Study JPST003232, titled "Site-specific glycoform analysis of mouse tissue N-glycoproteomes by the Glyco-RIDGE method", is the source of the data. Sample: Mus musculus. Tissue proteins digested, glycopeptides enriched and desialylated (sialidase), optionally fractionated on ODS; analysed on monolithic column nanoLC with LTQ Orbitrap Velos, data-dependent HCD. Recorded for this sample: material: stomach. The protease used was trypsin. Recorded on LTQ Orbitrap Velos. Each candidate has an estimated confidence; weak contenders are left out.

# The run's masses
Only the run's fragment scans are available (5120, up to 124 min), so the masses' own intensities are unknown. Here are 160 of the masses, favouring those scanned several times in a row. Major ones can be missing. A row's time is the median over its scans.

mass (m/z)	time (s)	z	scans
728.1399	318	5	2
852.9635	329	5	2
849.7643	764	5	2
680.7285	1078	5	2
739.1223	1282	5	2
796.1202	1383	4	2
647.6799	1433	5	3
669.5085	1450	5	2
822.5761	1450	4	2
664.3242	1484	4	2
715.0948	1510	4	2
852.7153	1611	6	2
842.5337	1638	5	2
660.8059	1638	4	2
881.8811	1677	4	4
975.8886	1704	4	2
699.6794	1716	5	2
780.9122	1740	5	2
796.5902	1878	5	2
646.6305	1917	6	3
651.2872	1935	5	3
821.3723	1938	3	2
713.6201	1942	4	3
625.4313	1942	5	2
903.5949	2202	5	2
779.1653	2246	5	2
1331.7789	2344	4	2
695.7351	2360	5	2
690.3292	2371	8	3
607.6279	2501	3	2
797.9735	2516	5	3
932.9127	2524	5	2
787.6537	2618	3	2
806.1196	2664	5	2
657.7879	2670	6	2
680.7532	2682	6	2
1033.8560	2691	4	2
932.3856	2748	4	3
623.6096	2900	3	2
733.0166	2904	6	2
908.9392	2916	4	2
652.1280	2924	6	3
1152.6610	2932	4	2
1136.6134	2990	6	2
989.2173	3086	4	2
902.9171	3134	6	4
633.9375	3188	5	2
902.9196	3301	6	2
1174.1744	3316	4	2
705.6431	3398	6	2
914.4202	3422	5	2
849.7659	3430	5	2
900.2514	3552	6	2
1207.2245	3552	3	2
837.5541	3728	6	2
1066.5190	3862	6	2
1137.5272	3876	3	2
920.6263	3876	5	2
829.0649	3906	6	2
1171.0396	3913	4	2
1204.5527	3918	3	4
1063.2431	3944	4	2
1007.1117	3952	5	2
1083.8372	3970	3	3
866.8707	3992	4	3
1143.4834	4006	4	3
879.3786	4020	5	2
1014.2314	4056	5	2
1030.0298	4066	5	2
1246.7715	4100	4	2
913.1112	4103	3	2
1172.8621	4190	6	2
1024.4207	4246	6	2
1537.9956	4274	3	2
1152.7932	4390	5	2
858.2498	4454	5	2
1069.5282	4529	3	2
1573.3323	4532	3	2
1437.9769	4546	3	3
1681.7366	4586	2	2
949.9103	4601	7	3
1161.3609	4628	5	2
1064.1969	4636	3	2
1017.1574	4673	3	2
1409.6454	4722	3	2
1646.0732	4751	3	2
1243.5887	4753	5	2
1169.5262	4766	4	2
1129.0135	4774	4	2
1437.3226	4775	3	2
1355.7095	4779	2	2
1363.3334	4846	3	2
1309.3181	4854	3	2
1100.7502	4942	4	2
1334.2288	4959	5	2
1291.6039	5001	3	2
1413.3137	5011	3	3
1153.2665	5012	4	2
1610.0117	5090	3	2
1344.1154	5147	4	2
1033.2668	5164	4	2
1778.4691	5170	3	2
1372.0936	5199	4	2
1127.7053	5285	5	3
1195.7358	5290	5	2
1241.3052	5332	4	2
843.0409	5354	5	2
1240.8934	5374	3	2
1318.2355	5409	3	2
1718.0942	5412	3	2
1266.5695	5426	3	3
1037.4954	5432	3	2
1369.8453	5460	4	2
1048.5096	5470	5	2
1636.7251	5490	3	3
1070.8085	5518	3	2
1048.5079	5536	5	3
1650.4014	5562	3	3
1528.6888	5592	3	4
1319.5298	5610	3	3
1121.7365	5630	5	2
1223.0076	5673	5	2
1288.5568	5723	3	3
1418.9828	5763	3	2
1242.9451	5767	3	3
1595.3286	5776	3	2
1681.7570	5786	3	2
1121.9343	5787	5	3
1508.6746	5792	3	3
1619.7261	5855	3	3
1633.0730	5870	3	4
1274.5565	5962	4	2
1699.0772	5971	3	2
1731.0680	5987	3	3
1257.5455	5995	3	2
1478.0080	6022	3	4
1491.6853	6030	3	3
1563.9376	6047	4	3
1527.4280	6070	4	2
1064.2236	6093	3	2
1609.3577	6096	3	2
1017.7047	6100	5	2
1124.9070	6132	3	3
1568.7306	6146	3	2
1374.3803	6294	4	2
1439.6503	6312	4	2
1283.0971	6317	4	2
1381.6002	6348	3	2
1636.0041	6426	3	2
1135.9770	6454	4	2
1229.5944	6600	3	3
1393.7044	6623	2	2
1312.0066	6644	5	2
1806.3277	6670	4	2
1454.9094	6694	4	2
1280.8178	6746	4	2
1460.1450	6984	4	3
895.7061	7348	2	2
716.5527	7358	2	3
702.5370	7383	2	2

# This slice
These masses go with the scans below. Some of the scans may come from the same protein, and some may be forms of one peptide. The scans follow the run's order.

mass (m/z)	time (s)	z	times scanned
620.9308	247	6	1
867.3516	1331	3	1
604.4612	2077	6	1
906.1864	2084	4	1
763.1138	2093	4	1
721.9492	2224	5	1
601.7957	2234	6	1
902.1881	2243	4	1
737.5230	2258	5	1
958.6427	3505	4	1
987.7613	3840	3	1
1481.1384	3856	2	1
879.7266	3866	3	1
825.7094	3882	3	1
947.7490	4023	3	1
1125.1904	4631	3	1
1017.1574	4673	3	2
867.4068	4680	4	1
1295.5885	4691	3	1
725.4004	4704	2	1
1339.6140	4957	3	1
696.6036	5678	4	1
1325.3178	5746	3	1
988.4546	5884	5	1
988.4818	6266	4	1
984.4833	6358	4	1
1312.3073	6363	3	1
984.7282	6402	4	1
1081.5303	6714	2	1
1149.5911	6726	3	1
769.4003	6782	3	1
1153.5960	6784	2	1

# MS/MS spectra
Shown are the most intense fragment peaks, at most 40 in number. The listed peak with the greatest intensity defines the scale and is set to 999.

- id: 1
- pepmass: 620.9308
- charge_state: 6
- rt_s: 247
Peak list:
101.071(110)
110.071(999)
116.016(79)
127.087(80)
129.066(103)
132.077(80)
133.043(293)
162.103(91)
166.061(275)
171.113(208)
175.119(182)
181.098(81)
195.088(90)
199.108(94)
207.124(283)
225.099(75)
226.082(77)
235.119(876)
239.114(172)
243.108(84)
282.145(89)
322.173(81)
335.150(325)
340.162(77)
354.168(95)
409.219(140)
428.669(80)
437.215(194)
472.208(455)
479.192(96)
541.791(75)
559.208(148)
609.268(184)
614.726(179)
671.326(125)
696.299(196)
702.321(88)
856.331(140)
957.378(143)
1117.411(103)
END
Ions assigned: 175.119 -> y1 +R; 335.150 -> y2 +C[Carbamidomethyl]; 472.208 -> y3 +H; 609.268 -> y4 +H; 696.299 -> y5 +S; 856.331 -> y6 +C[Carbamidomethyl]; 428.669 -> y6++; 957.378 -> y7 +T; 479.192 -> y7++; 1117.411 -> y8 +C[Carbamidomethyl]; 559.208 -> y8++; 199.108 -> b2 +PT; 437.215 -> b4 +TH; 671.326 -> b6 +PH; 614.726 -> y9-NH3++; 181.098 -> b2-H2O; 282.145 -> b3-H2O; 171.113 -> a2; 409.219 -> a4; 207.124 -> HP-CO internal; 225.099 -> HS internal; 235.119 -> HP internal; 239.114 -> TH internal; 243.108 -> NQ internal; 340.162 -> TTH internal; 101.071 -> immonium Q; 110.071 -> immonium H; 133.043 -> immonium C(cam)
Candidate: PTTHPHPHSSSRPQSHTSNQC[Carbamidomethyl]NQC[Carbamidomethyl]TC[Carbamidomethyl]SHHC[Carbamidomethyl]R (90%)
From: Nuclear transition protein 2 (Tnp2, P11378)

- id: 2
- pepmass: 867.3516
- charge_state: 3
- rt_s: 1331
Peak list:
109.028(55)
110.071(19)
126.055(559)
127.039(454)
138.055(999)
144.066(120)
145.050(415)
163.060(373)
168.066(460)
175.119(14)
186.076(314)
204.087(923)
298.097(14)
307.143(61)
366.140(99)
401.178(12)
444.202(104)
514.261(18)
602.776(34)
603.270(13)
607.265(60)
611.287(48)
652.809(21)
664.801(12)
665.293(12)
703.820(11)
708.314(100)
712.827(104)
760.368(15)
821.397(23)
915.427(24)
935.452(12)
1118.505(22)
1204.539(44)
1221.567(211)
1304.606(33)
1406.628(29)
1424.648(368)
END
Ions assigned: 307.143 -> y2 +C[Carbamidomethyl]K; 444.202 -> y3 +H; 607.265 -> y4 +Y; 708.314 -> y5 +T; 821.397 -> y6 +I; 401.178 -> b4; 514.261 -> b5 +I; 915.427 -> b8 +TYH; 760.368 -> b7-H2O; 138.055 -> oxonium HexNAc fragment; 144.066 -> oxonium HexNAc fragment; 168.066 -> oxonium HexNAc-2H2O; 186.076 -> oxonium HexNAc-H2O; 204.087 -> oxonium HexNAc; 366.140 -> oxonium HexHexNAc; 611.287 -> Y0++; 712.827 -> Y1++; 1221.567 -> Y0; 1424.648 -> Y1; 298.097 -> HC[Carbamidomethyl] internal; 110.071 -> immonium H
Candidate: ASQN[Glycan:HexNAc2Hex6]ITYHC[Carbamidomethyl]K (90%)
From: Collagen alpha-1(III) chain (Col3a1, P08121) (or a close relative)

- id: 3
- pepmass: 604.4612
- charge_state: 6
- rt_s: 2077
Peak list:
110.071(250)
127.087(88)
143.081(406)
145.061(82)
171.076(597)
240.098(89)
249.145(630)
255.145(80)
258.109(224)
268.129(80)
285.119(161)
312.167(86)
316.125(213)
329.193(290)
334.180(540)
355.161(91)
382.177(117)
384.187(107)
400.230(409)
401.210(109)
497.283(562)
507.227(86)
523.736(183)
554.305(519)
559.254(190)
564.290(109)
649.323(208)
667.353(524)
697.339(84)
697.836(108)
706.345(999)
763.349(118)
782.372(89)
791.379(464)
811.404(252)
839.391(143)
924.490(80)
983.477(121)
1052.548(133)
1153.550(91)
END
Ions assigned: 329.193 -> y3 +GPR; 400.230 -> y4 +A; 497.283 -> y5 +P; 249.145 -> y5++; 554.305 -> y6 +G; 667.353 -> y7 +P[Oxidation]; 334.180 -> y7++; 811.404 -> y9 +GS; 924.490 -> y10 +I; 1052.548 -> y12 +GA; 145.061 -> b2 +GS; 316.125 -> b4 +NG; 564.290 -> b11++; 649.323 -> b13++ +P[Oxidation]G; 706.345 -> b14++ +N; 791.379 -> b16++ +P[Oxidation]G; 255.145 -> y2-NH3; 312.167 -> y3-NH3; 697.339 -> b14-H2O++; 697.836 -> b14-NH3++; 782.372 -> b16-H2O++; 143.081 -> AA internal; 171.076 -> P[Oxidation]G internal; 240.098 -> P[Oxidation]GS-H2O internal; 258.109 -> P[Oxidation]GS internal; 268.129 -> P[Oxidation]GP internal; 285.119 -> P[Oxidation]GN internal; 355.161 -> PP[Oxidation]GS internal; 507.227 -> P[Oxidation]GAAGH internal; 110.071 -> immonium H
Candidate: GSNGIKGH[Oxidation]RGFP[Oxidation]GNP[Oxidation]GPP[Oxidation]GSP[Oxidation]GAAGHQGAIGSP[Oxidation]GPAGPR (35%)
From: Collagen alpha-1(III) chain (Col3a1, P08121), if the peptide is right

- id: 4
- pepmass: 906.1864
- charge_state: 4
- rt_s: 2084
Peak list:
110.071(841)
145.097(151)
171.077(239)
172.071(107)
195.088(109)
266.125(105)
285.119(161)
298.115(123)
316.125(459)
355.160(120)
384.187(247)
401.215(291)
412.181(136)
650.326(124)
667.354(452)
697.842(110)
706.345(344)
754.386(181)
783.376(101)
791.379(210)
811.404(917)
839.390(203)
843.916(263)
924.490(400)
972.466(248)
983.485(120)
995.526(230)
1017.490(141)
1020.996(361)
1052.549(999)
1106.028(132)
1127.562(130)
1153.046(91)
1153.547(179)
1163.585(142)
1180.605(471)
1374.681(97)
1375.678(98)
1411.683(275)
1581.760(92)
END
Ions assigned: 667.354 -> y7; 754.386 -> y8 +S; 811.404 -> y9 +G; 924.490 -> y10 +I; 995.526 -> y11 +A; 1052.549 -> y12 +G; 1180.605 -> y13 +Q; 1374.681 -> y15 +GH; 843.916 -> y19++; 972.466 -> y22++ +P[Oxidation]GS; 1020.996 -> y23++ +P; 1106.028 -> y25++ +P[Oxidation]G; 316.125 -> b4; 1127.562 -> b11; 1411.683 -> b14 +P[Oxidation]GN; 706.345 -> b14++; 1581.760 -> b16 +P[Oxidation]G; 791.379 -> b16++; 1153.046 -> b25++; 650.326 -> y7-NH3; 1163.585 -> y13-NH3; 298.115 -> b4-H2O; 412.181 -> b5-NH3; 171.077 -> P[Oxidation]G internal; 172.071 -> NG internal; 195.088 -> GH internal; 266.125 -> HQ internal; 285.119 -> P[Oxidation]GN internal; 355.160 -> PP[Oxidation]GS internal; 110.071 -> immonium H; 1153.547 -> b25++ M+1; 1375.678 -> y15 M+1
Candidate: GSNGIKGH[Oxidation]RGFP[Oxidation]GNP[Oxidation]GPP[Oxidation]GSP[Oxidation]GAAGHQGAIGSP[Oxidation]GPAGPR (40%)
From: Collagen alpha-1(III) chain (Col3a1, P08121), if the peptide is right

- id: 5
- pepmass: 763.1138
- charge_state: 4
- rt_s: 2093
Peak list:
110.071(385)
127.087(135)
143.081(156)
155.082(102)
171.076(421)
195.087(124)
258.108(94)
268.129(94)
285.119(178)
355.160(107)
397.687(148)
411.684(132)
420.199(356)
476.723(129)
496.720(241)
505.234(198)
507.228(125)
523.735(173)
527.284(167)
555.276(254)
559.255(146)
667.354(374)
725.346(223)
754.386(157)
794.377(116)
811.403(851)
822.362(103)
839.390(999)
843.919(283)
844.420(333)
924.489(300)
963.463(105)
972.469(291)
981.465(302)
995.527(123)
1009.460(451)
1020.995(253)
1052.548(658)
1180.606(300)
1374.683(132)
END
Ions assigned: 667.354 -> y7; 754.386 -> y8 +S; 811.403 -> y9 +G; 924.489 -> y10 +I; 995.527 -> y11 +A; 1052.548 -> y12 +G; 1180.606 -> y13 +Q; 1374.683 -> y15 +GH; 843.919 -> y19++; 972.469 -> y22++ +P[Oxidation]GS; 1020.995 -> y23++ +P; 195.087 -> b2 +GH; 555.276 -> b5 +RGF; 725.346 -> b7 +P[Oxidation]G; 839.390 -> b8 +N; 420.199 -> b8++; 476.723 -> b9++ +P[Oxidation]; 1009.460 -> b10 +G; 505.234 -> b10++; 559.255 -> b18+++; 794.377 -> y9-NH3; 963.463 -> y22-H2O++; 822.362 -> b8-NH3; 411.684 -> b8-NH3++; 496.720 -> b10-NH3++; 527.284 -> a5; 981.465 -> a10; 127.087 -> GP-CO internal; 143.081 -> AA internal; 155.082 -> GP internal; 171.076 -> P[Oxidation]G internal; 258.108 -> P[Oxidation]GS internal; 268.129 -> P[Oxidation]GP internal; 285.119 -> P[Oxidation]GN internal; 355.160 -> PP[Oxidation]GS internal; 507.228 -> P[Oxidation]GAAGH internal; 110.071 -> immonium H; 844.420 -> y19++ M+1
Candidate: GHRGFP[Oxidation]GNP[Oxidation]GPP[Oxidation]GSP[Oxidation]GAAGHQGAIGSP[Oxidation]GPAGPR (65%)
From: Collagen alpha-1(III) chain (Col3a1, P08121), if the peptide is right

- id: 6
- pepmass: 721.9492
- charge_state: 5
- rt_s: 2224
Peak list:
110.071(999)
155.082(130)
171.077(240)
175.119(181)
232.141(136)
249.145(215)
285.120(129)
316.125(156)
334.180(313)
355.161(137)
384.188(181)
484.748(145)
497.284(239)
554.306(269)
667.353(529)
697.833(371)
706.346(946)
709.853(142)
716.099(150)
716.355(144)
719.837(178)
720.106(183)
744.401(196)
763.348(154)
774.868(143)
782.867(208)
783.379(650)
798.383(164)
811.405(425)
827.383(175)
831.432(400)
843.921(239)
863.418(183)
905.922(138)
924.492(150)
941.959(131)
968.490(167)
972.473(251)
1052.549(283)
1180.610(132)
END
Ions assigned: 175.119 -> y1 +R; 497.284 -> y5; 249.145 -> y5++; 554.306 -> y6 +G; 667.353 -> y7 +P[Oxidation]; 334.180 -> y7++; 811.405 -> y9 +GS; 924.492 -> y10 +I; 1052.549 -> y12 +GA; 1180.610 -> y13 +Q; 843.921 -> y19++; 972.473 -> y22++ +P[Oxidation]GS; 316.125 -> b4; 783.379 -> b16++; 774.868 -> b16-NH3++; 155.082 -> GP internal; 171.077 -> P[Oxidation]G internal; 285.120 -> P[Oxidation]GN internal; 355.161 -> PP[Oxidation]GS internal; 110.071 -> immonium H
Candidate: GSNGIKGHRGFP[Oxidation]GNP[Oxidation]GPP[Oxidation]GSP[Oxidation]GAAGHQGAIGSP[Oxidation]GPAGPR (30%)
From: Collagen alpha-1(III) chain (Col3a1, P08121), if the peptide is right

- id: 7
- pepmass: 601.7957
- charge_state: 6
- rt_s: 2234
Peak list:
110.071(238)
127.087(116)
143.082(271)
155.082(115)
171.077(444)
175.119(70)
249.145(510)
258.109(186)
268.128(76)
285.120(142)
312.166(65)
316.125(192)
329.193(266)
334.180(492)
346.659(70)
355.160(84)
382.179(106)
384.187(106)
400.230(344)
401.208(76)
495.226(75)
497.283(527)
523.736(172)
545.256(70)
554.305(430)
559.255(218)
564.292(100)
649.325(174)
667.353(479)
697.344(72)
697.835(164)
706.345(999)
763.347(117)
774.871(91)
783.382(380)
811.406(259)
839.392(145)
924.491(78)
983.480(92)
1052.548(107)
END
Ions assigned: 175.119 -> y1 +R; 329.193 -> y3 +GP; 400.230 -> y4 +A; 497.283 -> y5 +P; 249.145 -> y5++; 554.305 -> y6 +G; 667.353 -> y7 +P[Oxidation]; 334.180 -> y7++; 811.406 -> y9 +GS; 924.491 -> y10 +I; 1052.548 -> y12 +GA; 316.125 -> b4; 783.382 -> b16++; 312.166 -> y3-NH3; 774.871 -> b16-NH3++; 127.087 -> GP-CO internal; 143.082 -> AA internal; 155.082 -> GP internal; 171.077 -> P[Oxidation]G internal; 258.109 -> P[Oxidation]GS internal; 268.128 -> P[Oxidation]GP internal; 285.120 -> P[Oxidation]GN internal; 355.160 -> PP[Oxidation]GS internal; 110.071 -> immonium H
Candidate: GSNGIKGHRGFP[Oxidation]GNP[Oxidation]GPP[Oxidation]GSP[Oxidation]GAAGHQGAIGSP[Oxidation]GPAGPR (30%)
From: Collagen alpha-1(III) chain (Col3a1, P08121), if the peptide is right

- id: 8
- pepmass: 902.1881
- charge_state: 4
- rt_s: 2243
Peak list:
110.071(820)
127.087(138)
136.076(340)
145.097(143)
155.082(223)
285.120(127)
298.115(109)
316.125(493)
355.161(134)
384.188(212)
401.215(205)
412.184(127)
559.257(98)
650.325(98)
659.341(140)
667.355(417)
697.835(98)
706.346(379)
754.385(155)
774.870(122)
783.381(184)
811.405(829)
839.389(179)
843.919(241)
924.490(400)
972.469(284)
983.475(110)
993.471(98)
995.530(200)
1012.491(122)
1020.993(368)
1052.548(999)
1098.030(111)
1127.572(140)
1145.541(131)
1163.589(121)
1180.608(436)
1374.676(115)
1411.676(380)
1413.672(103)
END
Ions assigned: 667.355 -> y7; 754.385 -> y8 +S; 811.405 -> y9 +G; 924.490 -> y10 +I; 995.530 -> y11 +A; 1052.548 -> y12 +G; 1180.608 -> y13 +Q; 659.341 -> y14++ +H; 1374.676 -> y15 +G; 843.919 -> y19++; 972.469 -> y22++ +P[Oxidation]GS; 1020.993 -> y23++ +P; 1098.030 -> y25++ +PG; 316.125 -> b4; 1127.572 -> b11; 1411.676 -> b14 +P[Oxidation]GN; 706.346 -> b14++; 783.381 -> b16++ +PG; 650.325 -> y7-NH3; 1163.589 -> y13-NH3; 1012.491 -> y23-NH3++; 298.115 -> b4-H2O; 412.184 -> b5-NH3; 697.835 -> b14-NH3++; 774.870 -> b16-NH3++; 127.087 -> PG-CO internal; 155.082 -> PG internal; 285.120 -> P[Oxidation]GN internal; 355.161 -> PP[Oxidation]GS internal; 110.071 -> immonium H
Candidate: GSNGIKGH[Oxidation]RGFP[Oxidation]GNPGPP[Oxidation]GSP[Oxidation]GAAGHQGAIGSP[Oxidation]GPAGPR (35%)
From: Collagen alpha-1(III) chain (Col3a1, P08121), if the peptide is right

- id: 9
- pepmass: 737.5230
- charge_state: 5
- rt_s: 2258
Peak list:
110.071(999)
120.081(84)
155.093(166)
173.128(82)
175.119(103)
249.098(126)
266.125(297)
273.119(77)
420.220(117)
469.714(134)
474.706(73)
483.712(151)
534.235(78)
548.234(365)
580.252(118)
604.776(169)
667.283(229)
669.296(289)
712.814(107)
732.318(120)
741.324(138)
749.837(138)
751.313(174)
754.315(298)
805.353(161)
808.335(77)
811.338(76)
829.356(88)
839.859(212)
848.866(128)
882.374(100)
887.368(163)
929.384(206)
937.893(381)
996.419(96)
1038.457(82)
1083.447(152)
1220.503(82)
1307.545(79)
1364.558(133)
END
Ions assigned: 175.119 -> y1 +R; 420.220 -> y4 +SGT; 580.252 -> y5 +C[Carbamidomethyl]; 667.283 -> y6 +S; 754.315 -> y7 +S; 882.374 -> y8 +Q; 996.419 -> y9 +N; 1083.447 -> y10 +S; 1220.503 -> y11 +H; 1307.545 -> y12 +S; 1364.558 -> y13 +G; 751.313 -> y14++ +H; 808.335 -> y15++ +N; 887.368 -> y17++ +SA; 937.893 -> y18++ +T; 266.125 -> b2 +HQ; 829.356 -> b8; 483.712 -> b9++ +H; 548.234 -> b10++ +E; 604.776 -> b11++ +L; 669.296 -> b12++ +E; 712.814 -> b13++ +S; 741.324 -> b14++ +G; 805.353 -> b15++ +Q; 848.866 -> b16++ +S; 929.384 -> y18-NH3++; 249.098 -> b2-NH3; 474.706 -> b9-H2O++; 732.318 -> b14-H2O++; 839.859 -> b16-H2O++; 273.119 -> SGQ internal; 110.071 -> immonium H; 120.081 -> immonium F
Candidate: HQQGFGSSHELESGQSITSANHGSHSNQSSC[Carbamidomethyl]SGTR (99%)
From: Hornerin (Hrnr, F8WJ23), a common contaminant

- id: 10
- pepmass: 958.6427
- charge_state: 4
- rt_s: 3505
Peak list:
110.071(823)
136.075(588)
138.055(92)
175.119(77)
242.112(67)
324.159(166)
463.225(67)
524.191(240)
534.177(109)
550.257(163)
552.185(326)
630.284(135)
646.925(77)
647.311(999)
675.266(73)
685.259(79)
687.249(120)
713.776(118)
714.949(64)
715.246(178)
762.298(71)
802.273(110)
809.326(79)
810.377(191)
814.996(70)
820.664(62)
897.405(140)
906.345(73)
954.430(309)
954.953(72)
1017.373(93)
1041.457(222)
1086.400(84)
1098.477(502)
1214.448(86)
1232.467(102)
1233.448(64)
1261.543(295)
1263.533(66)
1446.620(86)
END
Ions assigned: 175.119 -> y1 +R; 463.225 -> y4 +SNS; 550.257 -> y5 +S; 647.311 -> y6 +P; 324.159 -> y6++; 810.377 -> y7 +Y; 897.405 -> y8 +S; 954.430 -> y9 +G; 1041.457 -> y10 +S; 1098.477 -> y11 +G; 1261.543 -> y12 +Y; 1446.620 -> y14 +GQ; 552.185 -> b5; 715.246 -> b6 +Y; 802.273 -> b7 +S; 1017.373 -> b9 +SQ; 1232.467 -> b11 +SQ; 685.259 -> b12++ +H; 713.776 -> b13++ +G; 675.266 -> b19+++; 762.298 -> b21+++ +FN; 814.996 -> b23+++ +TG; 630.284 -> y6-NH3; 534.177 -> b5-H2O; 1086.400 -> b10-H2O; 1214.448 -> b11-H2O; 906.345 -> b17-H2O++; 524.191 -> a5; 110.071 -> immonium H; 136.075 -> immonium Y
Candidate: C[Pyro-carbamidomethyl]PSSHYSSQSQHGVGC[Carbamidomethyl]SHGFNTGQYGSGSYPSSNSR (70%)
From: Hornerin (Hrnr, F8WJ23), a common contaminant, if the peptide is right

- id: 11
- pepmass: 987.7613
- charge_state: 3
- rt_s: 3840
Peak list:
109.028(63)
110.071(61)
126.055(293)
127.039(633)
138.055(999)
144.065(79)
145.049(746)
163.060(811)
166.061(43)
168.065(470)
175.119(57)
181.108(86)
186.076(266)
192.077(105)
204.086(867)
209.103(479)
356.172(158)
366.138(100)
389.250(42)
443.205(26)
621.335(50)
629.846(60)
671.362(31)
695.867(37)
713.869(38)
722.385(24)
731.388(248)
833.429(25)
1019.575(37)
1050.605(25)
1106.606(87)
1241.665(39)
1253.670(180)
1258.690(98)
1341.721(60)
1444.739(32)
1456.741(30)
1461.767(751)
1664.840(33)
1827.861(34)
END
Ions assigned: 175.119 -> y1 +R; 389.250 -> y3 +TI; 1050.605 -> y9; 209.103 -> b2 +AH; 356.172 -> b3 +F; 443.205 -> b4 +S; 181.108 -> a2; 138.055 -> oxonium HexNAc fragment; 144.065 -> oxonium HexNAc fragment; 168.065 -> oxonium HexNAc-2H2O; 186.076 -> oxonium HexNAc-H2O; 204.086 -> oxonium HexNAc; 366.138 -> oxonium HexHexNAc; 629.846 -> Y0++; 731.388 -> Y1++; 1258.690 -> Y0; 1461.767 -> Y1; 1664.840 -> Y2; 110.071 -> immonium H
Candidate: AHFSSLN[Glycan:HexNAc2Hex8]LTIR (90%)
From: Integrin alpha-1 (Itga1, Q3V3R4)

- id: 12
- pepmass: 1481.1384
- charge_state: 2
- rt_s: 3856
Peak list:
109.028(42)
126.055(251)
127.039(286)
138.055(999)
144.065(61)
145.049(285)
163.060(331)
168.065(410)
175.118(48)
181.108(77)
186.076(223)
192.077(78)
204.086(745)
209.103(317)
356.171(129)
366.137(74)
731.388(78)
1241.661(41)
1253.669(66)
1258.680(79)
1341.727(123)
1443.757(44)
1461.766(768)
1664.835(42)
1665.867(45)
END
Ions assigned: 175.118 -> y1 +R; 209.103 -> b2 +AH; 356.171 -> b3 +F; 181.108 -> a2; 138.055 -> oxonium HexNAc fragment; 144.065 -> oxonium HexNAc fragment; 168.065 -> oxonium HexNAc-2H2O; 186.076 -> oxonium HexNAc-H2O; 204.086 -> oxonium HexNAc; 366.137 -> oxonium HexHexNAc; 731.388 -> Y1++; 1258.680 -> Y0; 1461.766 -> Y1; 1664.835 -> Y2
Candidate: AHFSSLN[Glycan:HexNAc2Hex8]LTIR (90%)
From: Integrin alpha-1 (Itga1, Q3V3R4)

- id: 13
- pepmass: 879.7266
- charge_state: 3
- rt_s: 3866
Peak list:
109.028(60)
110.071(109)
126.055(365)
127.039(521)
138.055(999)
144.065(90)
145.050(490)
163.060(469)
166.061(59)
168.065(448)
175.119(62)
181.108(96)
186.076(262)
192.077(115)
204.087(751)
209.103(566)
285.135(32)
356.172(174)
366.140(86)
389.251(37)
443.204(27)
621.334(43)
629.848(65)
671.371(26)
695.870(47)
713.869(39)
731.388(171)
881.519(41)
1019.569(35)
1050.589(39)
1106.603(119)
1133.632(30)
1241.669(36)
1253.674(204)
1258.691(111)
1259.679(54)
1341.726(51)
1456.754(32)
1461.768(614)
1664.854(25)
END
Ions assigned: 175.119 -> y1 +R; 389.251 -> y3 +TI; 1050.589 -> y9; 209.103 -> b2 +AH; 356.172 -> b3 +F; 443.204 -> b4 +S; 181.108 -> a2; 138.055 -> oxonium HexNAc fragment; 144.065 -> oxonium HexNAc fragment; 168.065 -> oxonium HexNAc-2H2O; 186.076 -> oxonium HexNAc-H2O; 204.087 -> oxonium HexNAc; 366.140 -> oxonium HexHexNAc; 629.848 -> Y0++; 731.388 -> Y1++; 1258.691 -> Y0; 1461.768 -> Y1; 1664.854 -> Y2; 285.135 -> HF internal; 110.071 -> immonium H
Candidate: AHFSSLN[Glycan:HexNAc2Hex6]LTIR (90%)
From: Integrin alpha-1 (Itga1, Q3V3R4)

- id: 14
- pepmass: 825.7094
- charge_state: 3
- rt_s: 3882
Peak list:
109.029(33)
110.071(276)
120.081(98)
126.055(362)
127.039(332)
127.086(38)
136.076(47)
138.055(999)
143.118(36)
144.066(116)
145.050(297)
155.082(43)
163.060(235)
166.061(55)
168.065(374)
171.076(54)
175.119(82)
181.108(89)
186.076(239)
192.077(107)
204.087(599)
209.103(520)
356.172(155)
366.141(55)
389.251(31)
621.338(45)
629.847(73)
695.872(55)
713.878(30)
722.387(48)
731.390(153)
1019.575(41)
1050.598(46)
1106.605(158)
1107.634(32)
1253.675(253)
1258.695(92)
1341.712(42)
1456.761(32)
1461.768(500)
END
Ions assigned: 175.119 -> y1 +R; 389.251 -> y3 +TI; 1050.598 -> y9; 209.103 -> b2 +AH; 356.172 -> b3 +F; 181.108 -> a2; 138.055 -> oxonium HexNAc fragment; 144.066 -> oxonium HexNAc fragment; 168.065 -> oxonium HexNAc-2H2O; 186.076 -> oxonium HexNAc-H2O; 204.087 -> oxonium HexNAc; 366.141 -> oxonium HexHexNAc; 629.847 -> Y0++; 731.390 -> Y1++; 1258.695 -> Y0; 1461.768 -> Y1; 110.071 -> immonium H; 120.081 -> immonium F
Candidate: AHFSSLN[Glycan:HexNAc2Hex5]LTIR (90%)
From: Integrin alpha-1 (Itga1, Q3V3R4)

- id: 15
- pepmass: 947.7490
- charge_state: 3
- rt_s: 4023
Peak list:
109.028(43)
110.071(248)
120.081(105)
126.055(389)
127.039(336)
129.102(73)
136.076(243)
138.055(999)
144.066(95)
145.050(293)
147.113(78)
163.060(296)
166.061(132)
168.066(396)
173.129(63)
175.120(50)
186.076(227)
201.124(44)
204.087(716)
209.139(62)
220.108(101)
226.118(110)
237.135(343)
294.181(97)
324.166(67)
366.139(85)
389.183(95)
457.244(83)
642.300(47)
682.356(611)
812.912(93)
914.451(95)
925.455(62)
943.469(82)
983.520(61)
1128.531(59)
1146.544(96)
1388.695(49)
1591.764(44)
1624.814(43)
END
Ions assigned: 147.113 -> y1 +K; 294.181 -> y2 +F; 457.244 -> y3 +Y; 682.356 -> y5 +PQ; 983.520 -> y8 +STI; 1388.695 -> y12; 237.135 -> b2 +VH; 324.166 -> b3 +S; 642.300 -> b6 +GNF; 943.469 -> b9 +STI; 129.102 -> y1-H2O; 925.455 -> b9-H2O; 209.139 -> a2; 138.055 -> oxonium HexNAc fragment; 144.066 -> oxonium HexNAc fragment; 168.066 -> oxonium HexNAc-2H2O; 186.076 -> oxonium HexNAc-H2O; 204.087 -> oxonium HexNAc; 366.139 -> oxonium HexHexNAc; 812.912 -> Y0++; 914.451 -> Y1++; 1624.814 -> Y0; 226.118 -> PQ internal; 389.183 -> PQY internal; 110.071 -> immonium H; 120.081 -> immonium F; 136.076 -> immonium Y
Candidate: VHSGN[Glycan:HexNAc2Hex5]FSTIPQYFK (90%)
From: Iduronate 2-sulfatase (Ids, Q08890)

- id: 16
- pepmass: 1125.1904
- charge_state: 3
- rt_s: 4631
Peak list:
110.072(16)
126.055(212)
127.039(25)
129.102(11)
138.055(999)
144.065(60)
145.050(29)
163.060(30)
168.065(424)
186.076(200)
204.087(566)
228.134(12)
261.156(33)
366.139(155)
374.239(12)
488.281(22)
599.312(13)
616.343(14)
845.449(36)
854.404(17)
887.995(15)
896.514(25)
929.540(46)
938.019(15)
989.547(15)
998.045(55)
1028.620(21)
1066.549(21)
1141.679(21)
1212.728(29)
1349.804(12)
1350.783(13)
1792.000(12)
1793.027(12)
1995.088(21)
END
Ions assigned: 261.156 -> y2 +NK; 374.239 -> y3 +L; 488.281 -> y4 +N; 616.343 -> y5 +Q; 929.540 -> y8 +SLL; 1028.620 -> y9 +V; 1141.679 -> y10 +L; 1212.728 -> y11 +A; 1349.804 -> y12 +H; 228.134 -> b2 +IN; 129.102 -> y1-H2O; 599.312 -> y5-NH3; 845.449 -> b8-H2O; 138.055 -> oxonium HexNAc fragment; 144.065 -> oxonium HexNAc fragment; 168.065 -> oxonium HexNAc-2H2O; 186.076 -> oxonium HexNAc-H2O; 204.087 -> oxonium HexNAc; 366.139 -> oxonium HexHexNAc; 896.514 -> Y0++; 998.045 -> Y1++; 1792.000 -> Y0; 1995.088 -> Y1; 110.072 -> immonium H
Candidate: IN[Glycan:HexNAc3Hex6]NTHALVSLLQNLNK (90%)
From: Cadherin-13 (Cdh13, Q9WTR5)

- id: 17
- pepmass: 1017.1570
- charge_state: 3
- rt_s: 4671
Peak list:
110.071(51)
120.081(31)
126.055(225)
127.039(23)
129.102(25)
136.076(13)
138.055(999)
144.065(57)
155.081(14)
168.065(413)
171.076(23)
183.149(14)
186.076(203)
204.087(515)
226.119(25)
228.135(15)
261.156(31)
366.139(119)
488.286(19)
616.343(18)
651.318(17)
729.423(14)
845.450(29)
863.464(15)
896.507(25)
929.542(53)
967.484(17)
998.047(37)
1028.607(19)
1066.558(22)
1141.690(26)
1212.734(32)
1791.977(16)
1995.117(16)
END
Ions assigned: 261.156 -> y2 +NK; 488.286 -> y4 +NL; 616.343 -> y5 +Q; 729.423 -> y6 +L; 929.542 -> y8 +SL; 1028.607 -> y9 +V; 1141.690 -> y10 +L; 1212.734 -> y11 +A; 228.135 -> b2 +IN; 651.318 -> b6; 863.464 -> b8 +LV; 129.102 -> y1-H2O; 845.450 -> b8-H2O; 138.055 -> oxonium HexNAc fragment; 144.065 -> oxonium HexNAc fragment; 168.065 -> oxonium HexNAc-2H2O; 186.076 -> oxonium HexNAc-H2O; 204.087 -> oxonium HexNAc; 366.139 -> oxonium HexHexNAc; 896.507 -> Y0++; 998.047 -> Y1++; 1791.977 -> Y0; 1995.117 -> Y1; 110.071 -> immonium H
Candidate: IN[Glycan:HexNAc3Hex4]NTHALVSLLQNLNK (90%)
From: Cadherin-13 (Cdh13, Q9WTR5)

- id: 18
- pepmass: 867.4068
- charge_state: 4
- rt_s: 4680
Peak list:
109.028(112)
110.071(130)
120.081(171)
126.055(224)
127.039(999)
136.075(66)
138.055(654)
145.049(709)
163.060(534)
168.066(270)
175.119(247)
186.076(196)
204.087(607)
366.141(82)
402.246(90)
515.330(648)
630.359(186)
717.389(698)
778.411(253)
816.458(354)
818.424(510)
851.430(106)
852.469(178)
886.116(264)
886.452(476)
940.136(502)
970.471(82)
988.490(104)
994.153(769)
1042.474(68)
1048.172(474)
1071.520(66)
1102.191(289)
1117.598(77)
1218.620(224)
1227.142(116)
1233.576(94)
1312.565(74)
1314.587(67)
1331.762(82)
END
Ions assigned: 175.119 -> y1 +R; 402.246 -> y3 +NI; 515.330 -> y4 +L; 630.359 -> y5 +D; 717.389 -> y6 +S; 816.458 -> y7 +V; 1331.762 -> y12; 852.469 -> y15++ +TRD; 138.055 -> oxonium HexNAc fragment; 168.066 -> oxonium HexNAc-2H2O; 186.076 -> oxonium HexNAc-H2O; 204.087 -> oxonium HexNAc; 366.141 -> oxonium HexHexNAc; 818.424 -> Y1+++; 886.116 -> Y2+++; 940.136 -> Y3+++; 994.153 -> Y4+++; 1048.172 -> Y5+++; 1227.142 -> Y1++; 120.081 -> immonium F; 886.452 -> Y2+++ M+1
Candidate: RFN[Glycan:HexNAc2Hex5]ETRDTITSIVSDLNIR (90%)
From: Collagen alpha-5(VI) chain (Col6a5, A6H584)

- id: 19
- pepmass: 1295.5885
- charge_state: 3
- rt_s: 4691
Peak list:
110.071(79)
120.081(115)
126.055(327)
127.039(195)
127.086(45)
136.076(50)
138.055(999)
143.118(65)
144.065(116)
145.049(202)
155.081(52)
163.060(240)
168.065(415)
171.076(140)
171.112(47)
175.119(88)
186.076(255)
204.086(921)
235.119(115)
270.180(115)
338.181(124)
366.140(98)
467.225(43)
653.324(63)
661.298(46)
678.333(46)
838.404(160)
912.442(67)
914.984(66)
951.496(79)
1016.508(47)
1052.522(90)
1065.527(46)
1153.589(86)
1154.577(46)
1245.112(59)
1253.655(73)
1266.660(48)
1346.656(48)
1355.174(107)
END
Ions assigned: 175.119 -> y1 +R; 338.181 -> y2 +Y; 467.225 -> y3 +E; 653.324 -> y5 +SV; 838.404 -> y7 +GQ; 951.496 -> y8 +L; 1052.522 -> y9 +T; 1153.589 -> y10 +T; 1266.660 -> y11 +L; 914.984 -> y16++; 171.112 -> b2 +GL; 270.180 -> b3 +V; 678.333 -> b6 +MNY; 912.442 -> b8 +PH; 661.298 -> b6-NH3; 143.118 -> a2; 138.055 -> oxonium HexNAc fragment; 144.065 -> oxonium HexNAc fragment; 168.065 -> oxonium HexNAc-2H2O; 186.076 -> oxonium HexNAc-H2O; 204.086 -> oxonium HexNAc; 366.140 -> oxonium HexHexNAc; 1253.655 -> Y0++; 1355.174 -> Y1++; 235.119 -> PH internal; 110.071 -> immonium H; 136.076 -> immonium Y
Candidate: GLVMNYPHITN[Glycan:HexNAc2Hex6]LTTLGQSVEYR (90%)
From: Carboxypeptidase D (Cpd, O89001)

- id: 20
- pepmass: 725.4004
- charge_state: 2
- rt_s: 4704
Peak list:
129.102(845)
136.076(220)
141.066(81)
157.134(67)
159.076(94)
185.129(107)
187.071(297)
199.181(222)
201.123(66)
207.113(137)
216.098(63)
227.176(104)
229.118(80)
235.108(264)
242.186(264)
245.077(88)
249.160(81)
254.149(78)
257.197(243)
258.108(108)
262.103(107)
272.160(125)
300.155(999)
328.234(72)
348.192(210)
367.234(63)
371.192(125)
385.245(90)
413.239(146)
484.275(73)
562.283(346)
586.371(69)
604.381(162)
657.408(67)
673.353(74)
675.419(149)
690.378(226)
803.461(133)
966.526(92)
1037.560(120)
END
Ions assigned: 262.103 -> y2 +NE; 562.283 -> y5 +KAT; 690.378 -> y6 +K; 803.461 -> y7 +L; 966.526 -> y8 +Y; 1037.560 -> y9 +A; 187.071 -> b2 +AD; 300.155 -> b3 +L; 413.239 -> b4 +I; 484.275 -> b5 +A; 245.077 -> y2-NH3; 673.353 -> y6-NH3; 159.076 -> a2; 272.160 -> a3; 385.245 -> a4; 157.134 -> IA-CO internal; 185.129 -> IA internal; 199.181 -> LI-CO internal; 201.123 -> DL-CO internal; 207.113 -> AY-CO internal; 216.098 -> TN internal; 227.176 -> LI internal; 229.118 -> DL internal; 235.108 -> AY internal; 242.186 -> LK internal; 257.197 -> KK internal; 328.234 -> KKA internal; 348.192 -> IAY internal; 136.076 -> immonium Y
Candidate: ADLIAYLKKATNE (99%)
From: Cytochrome c, somatic (Cycs, P62897)

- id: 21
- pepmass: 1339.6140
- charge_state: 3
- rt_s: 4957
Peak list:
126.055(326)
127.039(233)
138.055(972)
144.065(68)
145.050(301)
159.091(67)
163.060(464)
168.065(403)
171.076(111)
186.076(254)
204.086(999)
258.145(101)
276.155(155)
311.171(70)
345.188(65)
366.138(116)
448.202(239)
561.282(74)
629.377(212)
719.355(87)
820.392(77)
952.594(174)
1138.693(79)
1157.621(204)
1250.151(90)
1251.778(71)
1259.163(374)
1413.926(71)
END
Ions assigned: 276.155 -> y2 +EK; 448.202 -> y4 +GD; 561.282 -> y5 +I; 719.355 -> y7 +GT; 820.392 -> y8 +T; 629.377 -> b5; 952.594 -> b8 +PIL; 1251.778 -> b10 +WL; 258.145 -> y2-H2O; 138.055 -> oxonium HexNAc fragment; 144.065 -> oxonium HexNAc fragment; 168.065 -> oxonium HexNAc-2H2O; 186.076 -> oxonium HexNAc-H2O; 204.086 -> oxonium HexNAc; 366.138 -> oxonium HexHexNAc; 1157.621 -> Y0++; 1259.163 -> Y1++; 159.091 -> immonium W
Candidate: RPYIVPILWLN[Glycan:HexNAc2Hex8]ETGTIGDEK (90%)
From: Platelet glycoprotein 4 (Cd36, Q08857)

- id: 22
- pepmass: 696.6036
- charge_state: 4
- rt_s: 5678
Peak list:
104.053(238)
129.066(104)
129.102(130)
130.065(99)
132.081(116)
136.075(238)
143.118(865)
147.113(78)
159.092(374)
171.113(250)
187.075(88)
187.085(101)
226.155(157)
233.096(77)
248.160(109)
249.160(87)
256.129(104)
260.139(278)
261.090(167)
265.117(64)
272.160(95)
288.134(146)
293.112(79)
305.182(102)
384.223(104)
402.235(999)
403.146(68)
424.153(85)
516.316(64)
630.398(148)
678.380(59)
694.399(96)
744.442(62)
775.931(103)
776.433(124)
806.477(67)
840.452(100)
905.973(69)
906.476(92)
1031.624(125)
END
Ions assigned: 147.113 -> y1 +K; 248.160 -> y2 +T; 305.182 -> y3 +G; 402.235 -> y4 +P; 678.380 -> y6 +YI; 806.477 -> y7 +K; 1031.624 -> y9 +PK; 516.316 -> y9++; 694.399 -> y12++ +LEN; 775.931 -> y13++ +Y; 840.452 -> y14++ +E; 905.973 -> y15++ +M; 171.113 -> b2 +GI; 272.160 -> b3 +T; 129.102 -> y1-H2O; 384.223 -> y4-H2O; 249.160 -> y5-H2O++; 143.118 -> a2; 226.155 -> PK internal; 233.096 -> ME-CO internal; 256.129 -> PGT internal; 260.139 -> TW-CO internal; 261.090 -> ME internal; 265.117 -> EY-CO internal; 288.134 -> TW internal; 293.112 -> EY internal; 403.146 -> GEDT internal; 424.153 -> MEY internal; 630.398 -> PKKYI internal; 104.053 -> immonium M; 136.075 -> immonium Y; 159.092 -> immonium W; 776.433 -> y13++ M+1; 906.476 -> y15++ M+1
Candidate: GITWGEDTLMEYLENPKKYIPGTK (99%)
From: Cytochrome c, somatic (Cycs, P62897)

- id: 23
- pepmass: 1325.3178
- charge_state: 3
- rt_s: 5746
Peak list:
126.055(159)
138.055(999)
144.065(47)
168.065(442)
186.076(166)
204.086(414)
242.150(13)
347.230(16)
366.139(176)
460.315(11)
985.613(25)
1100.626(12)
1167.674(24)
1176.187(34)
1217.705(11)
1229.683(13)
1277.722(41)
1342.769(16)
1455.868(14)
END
Ions assigned: 347.230 -> y3 +SLK; 460.315 -> y4 +L; 985.613 -> y8; 1100.626 -> y9 +D; 1229.683 -> y10 +E; 1342.769 -> y11 +L; 1455.868 -> y12 +L; 242.150 -> b3 +LGA; 138.055 -> oxonium HexNAc fragment; 144.065 -> oxonium HexNAc fragment; 168.065 -> oxonium HexNAc-2H2O; 186.076 -> oxonium HexNAc-H2O; 204.086 -> oxonium HexNAc; 366.139 -> oxonium HexHexNAc; 1176.187 -> Y0++; 1277.722 -> Y1++
Candidate: LGALN[Glycan:HexNAc4Hex5]NSLLLLEDRLQQLSLK (90%)
From: EMILIN-1 (Emilin1, Q99K41)

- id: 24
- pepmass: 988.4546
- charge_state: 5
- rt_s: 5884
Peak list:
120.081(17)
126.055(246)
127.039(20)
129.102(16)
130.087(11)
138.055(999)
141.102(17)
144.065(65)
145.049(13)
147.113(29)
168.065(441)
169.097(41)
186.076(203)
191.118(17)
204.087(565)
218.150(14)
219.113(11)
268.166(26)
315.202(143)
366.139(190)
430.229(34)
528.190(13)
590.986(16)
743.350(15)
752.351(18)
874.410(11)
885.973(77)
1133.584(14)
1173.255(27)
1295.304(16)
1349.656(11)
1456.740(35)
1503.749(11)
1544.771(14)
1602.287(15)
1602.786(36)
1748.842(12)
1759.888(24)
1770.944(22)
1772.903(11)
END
Ions assigned: nothing assigned
Candidate: no confident match

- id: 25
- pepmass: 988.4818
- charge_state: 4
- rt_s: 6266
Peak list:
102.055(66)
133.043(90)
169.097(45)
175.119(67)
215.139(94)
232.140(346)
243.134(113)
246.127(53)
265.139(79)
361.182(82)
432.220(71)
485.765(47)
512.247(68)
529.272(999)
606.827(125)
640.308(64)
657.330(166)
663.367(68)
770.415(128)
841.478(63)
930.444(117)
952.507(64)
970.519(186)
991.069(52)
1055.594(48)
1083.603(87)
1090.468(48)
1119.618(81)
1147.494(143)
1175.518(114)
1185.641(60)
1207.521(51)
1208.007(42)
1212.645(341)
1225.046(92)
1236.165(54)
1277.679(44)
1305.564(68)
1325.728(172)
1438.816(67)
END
Ions assigned: 175.119 -> y1 +R; 232.140 -> y2 +G; 361.182 -> y3 +E; 432.220 -> y4 +A; 529.272 -> y5 +P; 265.139 -> y5++; 657.330 -> y6 +Q; 770.415 -> y7 +L; 930.444 -> y8 +C[Carbamidomethyl]; 1090.468 -> y9 +C[Carbamidomethyl]; 1147.494 -> y10 +G; 1305.564 -> y12 +GT; 1207.521 -> y21++; 243.134 -> b2 +EL; 841.478 -> b7; 970.519 -> b8 +E; 485.765 -> b8++; 1083.603 -> b9 +L; 1212.645 -> b10 +E; 606.827 -> b10++; 1325.728 -> b11 +L; 663.367 -> b11++; 1438.816 -> b12 +L; 991.069 -> b17++; 1055.594 -> b18++ +E; 1119.618 -> b19++ +Q; 512.247 -> y5-NH3; 640.308 -> y6-NH3; 1175.518 -> y21-CH4SO++; 952.507 -> b8-H2O; 102.055 -> a1; 215.139 -> a2; 169.097 -> PA internal; 133.043 -> immonium C(cam)
Candidate: ELLSRLEELELLVSSLREQC[Carbamidomethyl]TM[Oxidation]GTGC[Carbamidomethyl]C[Carbamidomethyl]LQPAEGR (99%)
From: Tenascin (Tnc, Q80YX1)

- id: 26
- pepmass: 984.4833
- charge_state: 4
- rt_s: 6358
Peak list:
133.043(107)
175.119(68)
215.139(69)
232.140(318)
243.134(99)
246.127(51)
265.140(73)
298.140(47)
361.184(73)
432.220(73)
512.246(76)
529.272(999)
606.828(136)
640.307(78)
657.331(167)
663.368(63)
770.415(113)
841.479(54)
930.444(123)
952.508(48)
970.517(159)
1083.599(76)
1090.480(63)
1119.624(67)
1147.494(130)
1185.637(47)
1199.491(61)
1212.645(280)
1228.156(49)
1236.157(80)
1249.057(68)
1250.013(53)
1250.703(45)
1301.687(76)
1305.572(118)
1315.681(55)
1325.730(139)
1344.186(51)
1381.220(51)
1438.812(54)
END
Against scan 25, the neutral mass is about 15.99 Da lighter. Shared peaks include scan 25's y5, y5++, y6, y7, y8, y9, y10 and y12.
Ions assigned: 175.119 -> y1 +R; 232.140 -> y2 +G; 361.184 -> y3 +E; 432.220 -> y4 +A; 529.272 -> y5 +P; 265.140 -> y5++; 657.331 -> y6 +Q; 770.415 -> y7 +L; 930.444 -> y8 +C[Carbamidomethyl]; 1090.480 -> y9 +C[Carbamidomethyl]; 1147.494 -> y10 +G; 1305.572 -> y12 +GT; 1249.057 -> y22++; 243.134 -> b2 +EL; 841.479 -> b7; 970.517 -> b8 +E; 1083.599 -> b9 +L; 1212.645 -> b10 +E; 606.828 -> b10++; 1325.730 -> b11 +L; 663.368 -> b11++; 1438.812 -> b12 +L; 1119.624 -> b19++; 1315.681 -> b22++ +C[Carbamidomethyl]TM; 1344.186 -> b23++ +G; 512.246 -> y5-NH3; 640.307 -> y6-NH3; 952.508 -> b8-H2O; 215.139 -> a2; 298.140 -> PAE internal; 133.043 -> immonium C(cam)
Candidate: ELLSRLEELELLVSSLREQC[Carbamidomethyl]TMGTGC[Carbamidomethyl]C[Carbamidomethyl]LQPAEGR (99%)
From: Tenascin (Tnc, Q80YX1)

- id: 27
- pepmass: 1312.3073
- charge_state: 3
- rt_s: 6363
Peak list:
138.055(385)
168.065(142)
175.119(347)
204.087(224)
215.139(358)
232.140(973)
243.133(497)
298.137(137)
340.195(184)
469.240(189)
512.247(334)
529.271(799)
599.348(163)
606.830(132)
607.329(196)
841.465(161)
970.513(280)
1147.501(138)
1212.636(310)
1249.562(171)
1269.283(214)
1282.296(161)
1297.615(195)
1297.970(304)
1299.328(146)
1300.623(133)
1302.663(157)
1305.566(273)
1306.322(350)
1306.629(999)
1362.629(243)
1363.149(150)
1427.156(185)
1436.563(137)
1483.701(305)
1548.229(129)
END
The same neutral mass as scan 26, in a different charge state and at about the same time. Recurring here: scan 26's b8, b10, b10++, y1, y2, y5, y10 and y12.
Ions assigned: 175.119 -> y1 +R; 232.140 -> y2 +G; 529.271 -> y5 +PAE; 1147.501 -> y10; 1305.566 -> y12 +GT; 243.133 -> b2 +EL; 599.348 -> b5 +LSR; 841.465 -> b7 +LE; 970.513 -> b8 +E; 1212.636 -> b10 +LE; 606.830 -> b10++; 512.247 -> y5-NH3; 215.139 -> a2; 1306.322 -> precursor-H2O+++; 1306.629 -> precursor-NH3+++; 298.137 -> PAE internal; 607.329 -> b10++ M+1
Candidate: ELLSRLEELELLVSSLREQC[Carbamidomethyl]TMGTGC[Carbamidomethyl]C[Carbamidomethyl]LQPAEGR (90%)
From: Tenascin (Tnc, Q80YX1)

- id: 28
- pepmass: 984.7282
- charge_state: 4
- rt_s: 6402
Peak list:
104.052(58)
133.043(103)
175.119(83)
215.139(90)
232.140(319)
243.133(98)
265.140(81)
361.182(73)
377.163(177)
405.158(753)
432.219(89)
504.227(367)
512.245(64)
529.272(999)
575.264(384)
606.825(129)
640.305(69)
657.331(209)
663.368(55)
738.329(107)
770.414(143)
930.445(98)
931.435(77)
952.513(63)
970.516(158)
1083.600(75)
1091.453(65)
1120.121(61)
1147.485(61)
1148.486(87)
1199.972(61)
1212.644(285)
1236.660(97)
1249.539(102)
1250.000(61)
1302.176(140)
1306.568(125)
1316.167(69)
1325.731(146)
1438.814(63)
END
Against scan 26, this peptide measures about 0.98 Da heavier. Recurring here: scan 26's y3, y4, y5, y5++, y6, y7, y8 and y10. Moved by the same mass, divided by the ion's charge: scan 26's b22++ to 1316.167, y22++ to 1249.539.
Ions assigned: 175.119 -> y1 +R; 232.140 -> y2 +G; 361.182 -> y3 +E; 432.219 -> y4 +A; 529.272 -> y5 +P; 265.140 -> y5++; 657.331 -> y6 +Q; 770.414 -> y7 +L; 930.445 -> y8 +C[Carbamidomethyl]; 1147.485 -> y10 +GC[Carbamidomethyl]; 1249.539 -> y22++; 243.133 -> b2 +EL; 970.516 -> b8; 1083.600 -> b9 +L; 1212.644 -> b10 +E; 606.825 -> b10++; 1325.731 -> b11 +L; 663.368 -> b11++; 1438.814 -> b12 +L; 1316.167 -> b22++; 512.245 -> y5-NH3; 640.305 -> y6-NH3; 952.513 -> b8-H2O; 215.139 -> a2; 104.052 -> immonium M; 133.043 -> immonium C(cam)
Candidate: ELLSRLEELELLVSSLREQ[Deamidated]C[Carbamidomethyl]TMGTGC[Carbamidomethyl]C[Carbamidomethyl]LQPAEGR (85%)
From: Tenascin (Tnc, Q80YX1)

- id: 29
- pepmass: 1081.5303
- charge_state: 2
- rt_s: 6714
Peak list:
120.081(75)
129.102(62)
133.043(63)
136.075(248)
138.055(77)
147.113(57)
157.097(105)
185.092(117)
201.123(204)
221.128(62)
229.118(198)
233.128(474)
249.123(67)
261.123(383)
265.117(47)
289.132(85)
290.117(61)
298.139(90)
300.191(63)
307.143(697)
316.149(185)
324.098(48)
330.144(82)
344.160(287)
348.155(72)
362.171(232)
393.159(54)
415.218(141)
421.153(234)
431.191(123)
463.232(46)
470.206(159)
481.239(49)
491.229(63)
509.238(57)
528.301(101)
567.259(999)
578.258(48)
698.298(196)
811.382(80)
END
Ions assigned: 147.113 -> y1 +K; 307.143 -> y2 +C[Carbamidomethyl]; 470.206 -> y3 +Y; 567.259 -> y4 +P; 698.298 -> y5 +M; 811.382 -> y6 +L; 229.118 -> b2 +VE; 316.149 -> b3 +S; 129.102 -> y1-H2O; 289.132 -> y2-H2O; 290.117 -> y2-NH3; 298.139 -> b3-H2O; 201.123 -> a2; 157.097 -> SP-CO internal; 185.092 -> SP internal; 221.128 -> TF-CO internal; 233.128 -> PY-CO internal; 249.123 -> TF internal; 261.123 -> PY internal; 265.117 -> YT internal; 300.191 -> SLV internal; 324.098 -> YC[Carbamidomethyl] internal; 330.144 -> SPY-H2O internal; 344.160 -> PYT-H2O internal; 348.155 -> SPY internal; 362.171 -> PYT internal; 415.218 -> DSLV internal; 421.153 -> PYC[Carbamidomethyl] internal; 509.238 -> PYTF internal; 120.081 -> immonium F; 133.043 -> immonium C(cam); 136.075 -> immonium Y
Candidate: VESPYTFIDSLVLMPYC[Carbamidomethyl]K (90%)
From: Laminin subunit beta-1 (Lamb1, P02469)

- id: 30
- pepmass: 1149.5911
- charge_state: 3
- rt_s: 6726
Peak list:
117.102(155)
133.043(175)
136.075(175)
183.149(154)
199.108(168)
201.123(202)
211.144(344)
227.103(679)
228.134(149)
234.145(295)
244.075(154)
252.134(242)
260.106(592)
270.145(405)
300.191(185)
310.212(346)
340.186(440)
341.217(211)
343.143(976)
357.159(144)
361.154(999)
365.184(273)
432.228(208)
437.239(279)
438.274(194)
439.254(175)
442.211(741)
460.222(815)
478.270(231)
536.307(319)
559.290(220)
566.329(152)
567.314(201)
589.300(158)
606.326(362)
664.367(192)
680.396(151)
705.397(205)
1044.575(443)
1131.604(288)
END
Ions assigned: 234.145 -> y2 +SK; 365.184 -> y3 +M; 478.270 -> y4 +L; 606.326 -> y5 +Q; 705.397 -> y6 +V; 1044.575 -> y9 +PEL; 1131.604 -> y10 +S; 260.106 -> b2 +VC[Carbamidomethyl]; 361.154 -> b3 +T; 460.222 -> b4 +V; 559.290 -> b5 +V; 589.300 -> y5-NH3; 343.143 -> b3-H2O; 442.211 -> b4-H2O; 432.228 -> a4; 183.149 -> PL-CO internal; 199.108 -> PE-CO internal; 201.123 -> TV internal; 211.144 -> PL internal; 227.103 -> PE internal; 228.134 -> VQ internal; 300.191 -> TVV internal; 310.212 -> PLV internal; 340.186 -> EPL internal; 341.217 -> LVQ internal; 437.239 -> PEPL internal; 438.274 -> PLVQ internal; 439.254 -> EPLV internal; 536.307 -> PEPLV internal; 566.329 -> PLVQQ internal; 567.314 -> PELVQ internal; 664.367 -> PEPLVQ internal; 680.396 -> PELVQL internal; 133.043 -> immonium C(cam); 136.075 -> immonium Y
Candidate: VC[Carbamidomethyl]TVVPEPLVQQC[Carbamidomethyl]ITLVDTYSPELVQLMSK (90%)
From: Proactivator polypeptide-like 1 (Psapl1, Q8C1C1)

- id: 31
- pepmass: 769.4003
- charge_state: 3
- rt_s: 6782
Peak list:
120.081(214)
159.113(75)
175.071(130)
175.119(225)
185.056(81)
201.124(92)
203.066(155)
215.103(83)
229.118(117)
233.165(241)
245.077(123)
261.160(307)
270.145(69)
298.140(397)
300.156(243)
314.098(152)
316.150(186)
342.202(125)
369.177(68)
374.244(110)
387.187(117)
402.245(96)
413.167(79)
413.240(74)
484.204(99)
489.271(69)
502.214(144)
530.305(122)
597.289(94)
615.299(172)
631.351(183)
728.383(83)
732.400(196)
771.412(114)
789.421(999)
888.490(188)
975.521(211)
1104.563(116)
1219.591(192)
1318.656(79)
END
Ions assigned: 175.119 -> y1 +R; 402.245 -> y3 +NL; 530.305 -> y4 +Q; 631.351 -> y5 +T; 732.400 -> y6 +T; 789.421 -> y7 +G; 888.490 -> y8 +V; 975.521 -> y9 +S; 1104.563 -> y10 +E; 1219.591 -> y11 +D; 1318.656 -> y12 +V; 203.066 -> b2 +DS; 316.150 -> b3 +L; 387.187 -> b4 +A; 502.214 -> b5 +D; 615.299 -> b6 +L; 728.383 -> b7 +I; 771.412 -> y7-H2O; 185.056 -> b2-H2O; 298.140 -> b3-H2O; 369.177 -> b4-H2O; 484.204 -> b5-H2O; 597.289 -> b6-H2O; 175.071 -> a2; 201.124 -> SL internal; 215.103 -> VD internal; 229.118 -> DL internal; 233.165 -> IF-CO internal; 245.077 -> DE internal; 261.160 -> IF internal; 300.156 -> LAD internal; 342.202 -> DLI internal; 374.244 -> LIF internal; 413.240 -> LADL internal; 489.271 -> DLIF internal; 120.081 -> immonium F
Candidate: DSLADLIFLVDESVGTTQNLR (99%)
From: Collagen alpha-5(VI) chain (Col6a5, A6H584)

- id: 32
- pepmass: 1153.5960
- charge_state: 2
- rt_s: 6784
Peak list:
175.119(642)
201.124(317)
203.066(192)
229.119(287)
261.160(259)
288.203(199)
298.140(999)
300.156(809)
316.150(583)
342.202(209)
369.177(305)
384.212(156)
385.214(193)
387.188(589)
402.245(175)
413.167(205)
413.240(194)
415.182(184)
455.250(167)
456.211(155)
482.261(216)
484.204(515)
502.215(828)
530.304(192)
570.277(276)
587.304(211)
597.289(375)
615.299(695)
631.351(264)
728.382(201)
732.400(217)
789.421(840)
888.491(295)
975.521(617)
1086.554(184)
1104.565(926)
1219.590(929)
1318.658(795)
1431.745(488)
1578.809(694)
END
Same neutral mass as scan 31, in a different charge state and at about the same time. Shared peaks include scan 31's y5, y6, y7, y8, y9, y10, y11 and y12.
Ions assigned: 175.119 -> y1 +R; 288.203 -> y2 +L; 402.245 -> y3 +N; 530.304 -> y4 +Q; 631.351 -> y5 +T; 732.400 -> y6 +T; 789.421 -> y7 +G; 888.491 -> y8 +V; 975.521 -> y9 +S; 1104.565 -> y10 +E; 1219.590 -> y11 +D; 1318.658 -> y12 +V; 1431.745 -> y13 +L; 1578.809 -> y14 +F; 203.066 -> b2 +DS; 316.150 -> b3 +L; 387.188 -> b4 +A; 502.215 -> b5 +D; 615.299 -> b6 +L; 728.382 -> b7 +I; 1086.554 -> y10-H2O; 298.140 -> b3-H2O; 369.177 -> b4-H2O; 484.204 -> b5-H2O; 597.289 -> b6-H2O; 587.304 -> a6; 201.124 -> SL internal; 229.119 -> DL internal; 261.160 -> IF internal; 300.156 -> LAD internal; 342.202 -> DLI internal; 413.240 -> LADL internal
Candidate: DSLADLIFLVDESVGTTQNLR (99%)
From: Collagen alpha-5(VI) chain (Col6a5, A6H584)

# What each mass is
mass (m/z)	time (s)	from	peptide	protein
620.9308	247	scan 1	PTTHPHPHSSSRPQSHTSNQC[Carbamidomethyl]NQC[Carbamidomethyl]TC[Carbamidomethyl]SHHC[Carbamidomethyl]R	Tnp2
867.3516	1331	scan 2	ASQN[Glycan:HexNAc2Hex6]ITYHC[Carbamidomethyl]K	Col3a1 (or a close relative)
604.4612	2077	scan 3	GSNGIKGH[Oxidation]RGFP[Oxidation]GNP[Oxidation]GPP[Oxidation]GSP[Oxidation]GAAGHQGAIGSP[Oxidation]GPAGPR (only a guess)	Col3a1, if the peptide is right
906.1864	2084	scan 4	GSNGIKGH[Oxidation]RGFP[Oxidation]GNP[Oxidation]GPP[Oxidation]GSP[Oxidation]GAAGHQGAIGSP[Oxidation]GPAGPR (only a guess)	Col3a1, if the peptide is right
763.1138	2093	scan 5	GHRGFP[Oxidation]GNP[Oxidation]GPP[Oxidation]GSP[Oxidation]GAAGHQGAIGSP[Oxidation]GPAGPR (uncertain)	Col3a1, if the peptide is right
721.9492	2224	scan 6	GSNGIKGHRGFP[Oxidation]GNP[Oxidation]GPP[Oxidation]GSP[Oxidation]GAAGHQGAIGSP[Oxidation]GPAGPR (only a guess)	Col3a1, if the peptide is right
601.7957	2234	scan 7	GSNGIKGHRGFP[Oxidation]GNP[Oxidation]GPP[Oxidation]GSP[Oxidation]GAAGHQGAIGSP[Oxidation]GPAGPR (only a guess)	Col3a1, if the peptide is right
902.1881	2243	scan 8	GSNGIKGH[Oxidation]RGFP[Oxidation]GNPGPP[Oxidation]GSP[Oxidation]GAAGHQGAIGSP[Oxidation]GPAGPR (only a guess)	Col3a1, if the peptide is right
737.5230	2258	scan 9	HQQGFGSSHELESGQSITSANHGSHSNQSSC[Carbamidomethyl]SGTR	Hrnr, a contaminant
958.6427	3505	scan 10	C[Pyro-carbamidomethyl]PSSHYSSQSQHGVGC[Carbamidomethyl]SHGFNTGQYGSGSYPSSNSR (uncertain)	Hrnr, a contaminant, if the peptide is right
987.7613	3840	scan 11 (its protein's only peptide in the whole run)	AHFSSLN[Glycan:HexNAc2Hex8]LTIR	Itga1 (rests on one peptide)
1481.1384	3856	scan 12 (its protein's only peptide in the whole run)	AHFSSLN[Glycan:HexNAc2Hex8]LTIR	Itga1 (rests on one peptide)
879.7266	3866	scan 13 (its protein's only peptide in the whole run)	AHFSSLN[Glycan:HexNAc2Hex6]LTIR	Itga1 (rests on one peptide)
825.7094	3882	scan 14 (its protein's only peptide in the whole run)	AHFSSLN[Glycan:HexNAc2Hex5]LTIR	Itga1 (rests on one peptide)
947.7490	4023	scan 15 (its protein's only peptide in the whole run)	VHSGN[Glycan:HexNAc2Hex5]FSTIPQYFK	Ids (rests on one peptide)
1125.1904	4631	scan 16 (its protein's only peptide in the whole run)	IN[Glycan:HexNAc3Hex6]NTHALVSLLQNLNK	Cdh13 (rests on one peptide)
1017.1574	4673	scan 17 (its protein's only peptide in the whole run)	IN[Glycan:HexNAc3Hex4]NTHALVSLLQNLNK	Cdh13 (rests on one peptide)
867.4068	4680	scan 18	RFN[Glycan:HexNAc2Hex5]ETRDTITSIVSDLNIR	Col6a5
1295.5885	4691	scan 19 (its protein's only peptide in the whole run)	GLVMNYPHITN[Glycan:HexNAc2Hex6]LTTLGQSVEYR	Cpd (rests on one peptide)
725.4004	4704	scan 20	ADLIAYLKKATNE	Cycs
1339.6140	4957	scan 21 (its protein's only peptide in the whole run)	RPYIVPILWLN[Glycan:HexNAc2Hex8]ETGTIGDEK	Cd36 (rests on one peptide)
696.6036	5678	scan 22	GITWGEDTLMEYLENPKKYIPGTK	Cycs
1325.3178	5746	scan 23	LGALN[Glycan:HexNAc4Hex5]NSLLLLEDRLQQLSLK	Emilin1
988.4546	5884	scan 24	unassigned	-
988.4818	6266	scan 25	ELLSRLEELELLVSSLREQC[Carbamidomethyl]TM[Oxidation]GTGC[Carbamidomethyl]C[Carbamidomethyl]LQPAEGR	Tnc
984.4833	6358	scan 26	ELLSRLEELELLVSSLREQC[Carbamidomethyl]TMGTGC[Carbamidomethyl]C[Carbamidomethyl]LQPAEGR	Tnc
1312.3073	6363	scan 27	ELLSRLEELELLVSSLREQC[Carbamidomethyl]TMGTGC[Carbamidomethyl]C[Carbamidomethyl]LQPAEGR	Tnc
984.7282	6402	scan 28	ELLSRLEELELLVSSLREQ[Deamidated]C[Carbamidomethyl]TMGTGC[Carbamidomethyl]C[Carbamidomethyl]LQPAEGR	Tnc
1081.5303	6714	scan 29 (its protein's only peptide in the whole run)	VESPYTFIDSLVLMPYC[Carbamidomethyl]K	Lamb1 (rests on one peptide)
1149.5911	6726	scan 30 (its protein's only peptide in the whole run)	VC[Carbamidomethyl]TVVPEPLVQQC[Carbamidomethyl]ITLVDTYSPELVQLMSK	Psapl1 (rests on one peptide)
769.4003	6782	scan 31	DSLADLIFLVDESVGTTQNLR	Col6a5
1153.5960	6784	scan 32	DSLADLIFLVDESVGTTQNLR	Col6a5

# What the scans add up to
- Scans 18, 31 and 32: 2 peptides of Collagen alpha-5(VI) chain (Col6a5, A6H584). These scans cover residues 264-284 and 1805-1823 of its 2640 residues.
- Scans 20 and 22: 2 peptides of Cytochrome c, somatic (Cycs, P62897). These scans cover residues 57-80 and 93-105 of its 105 residues.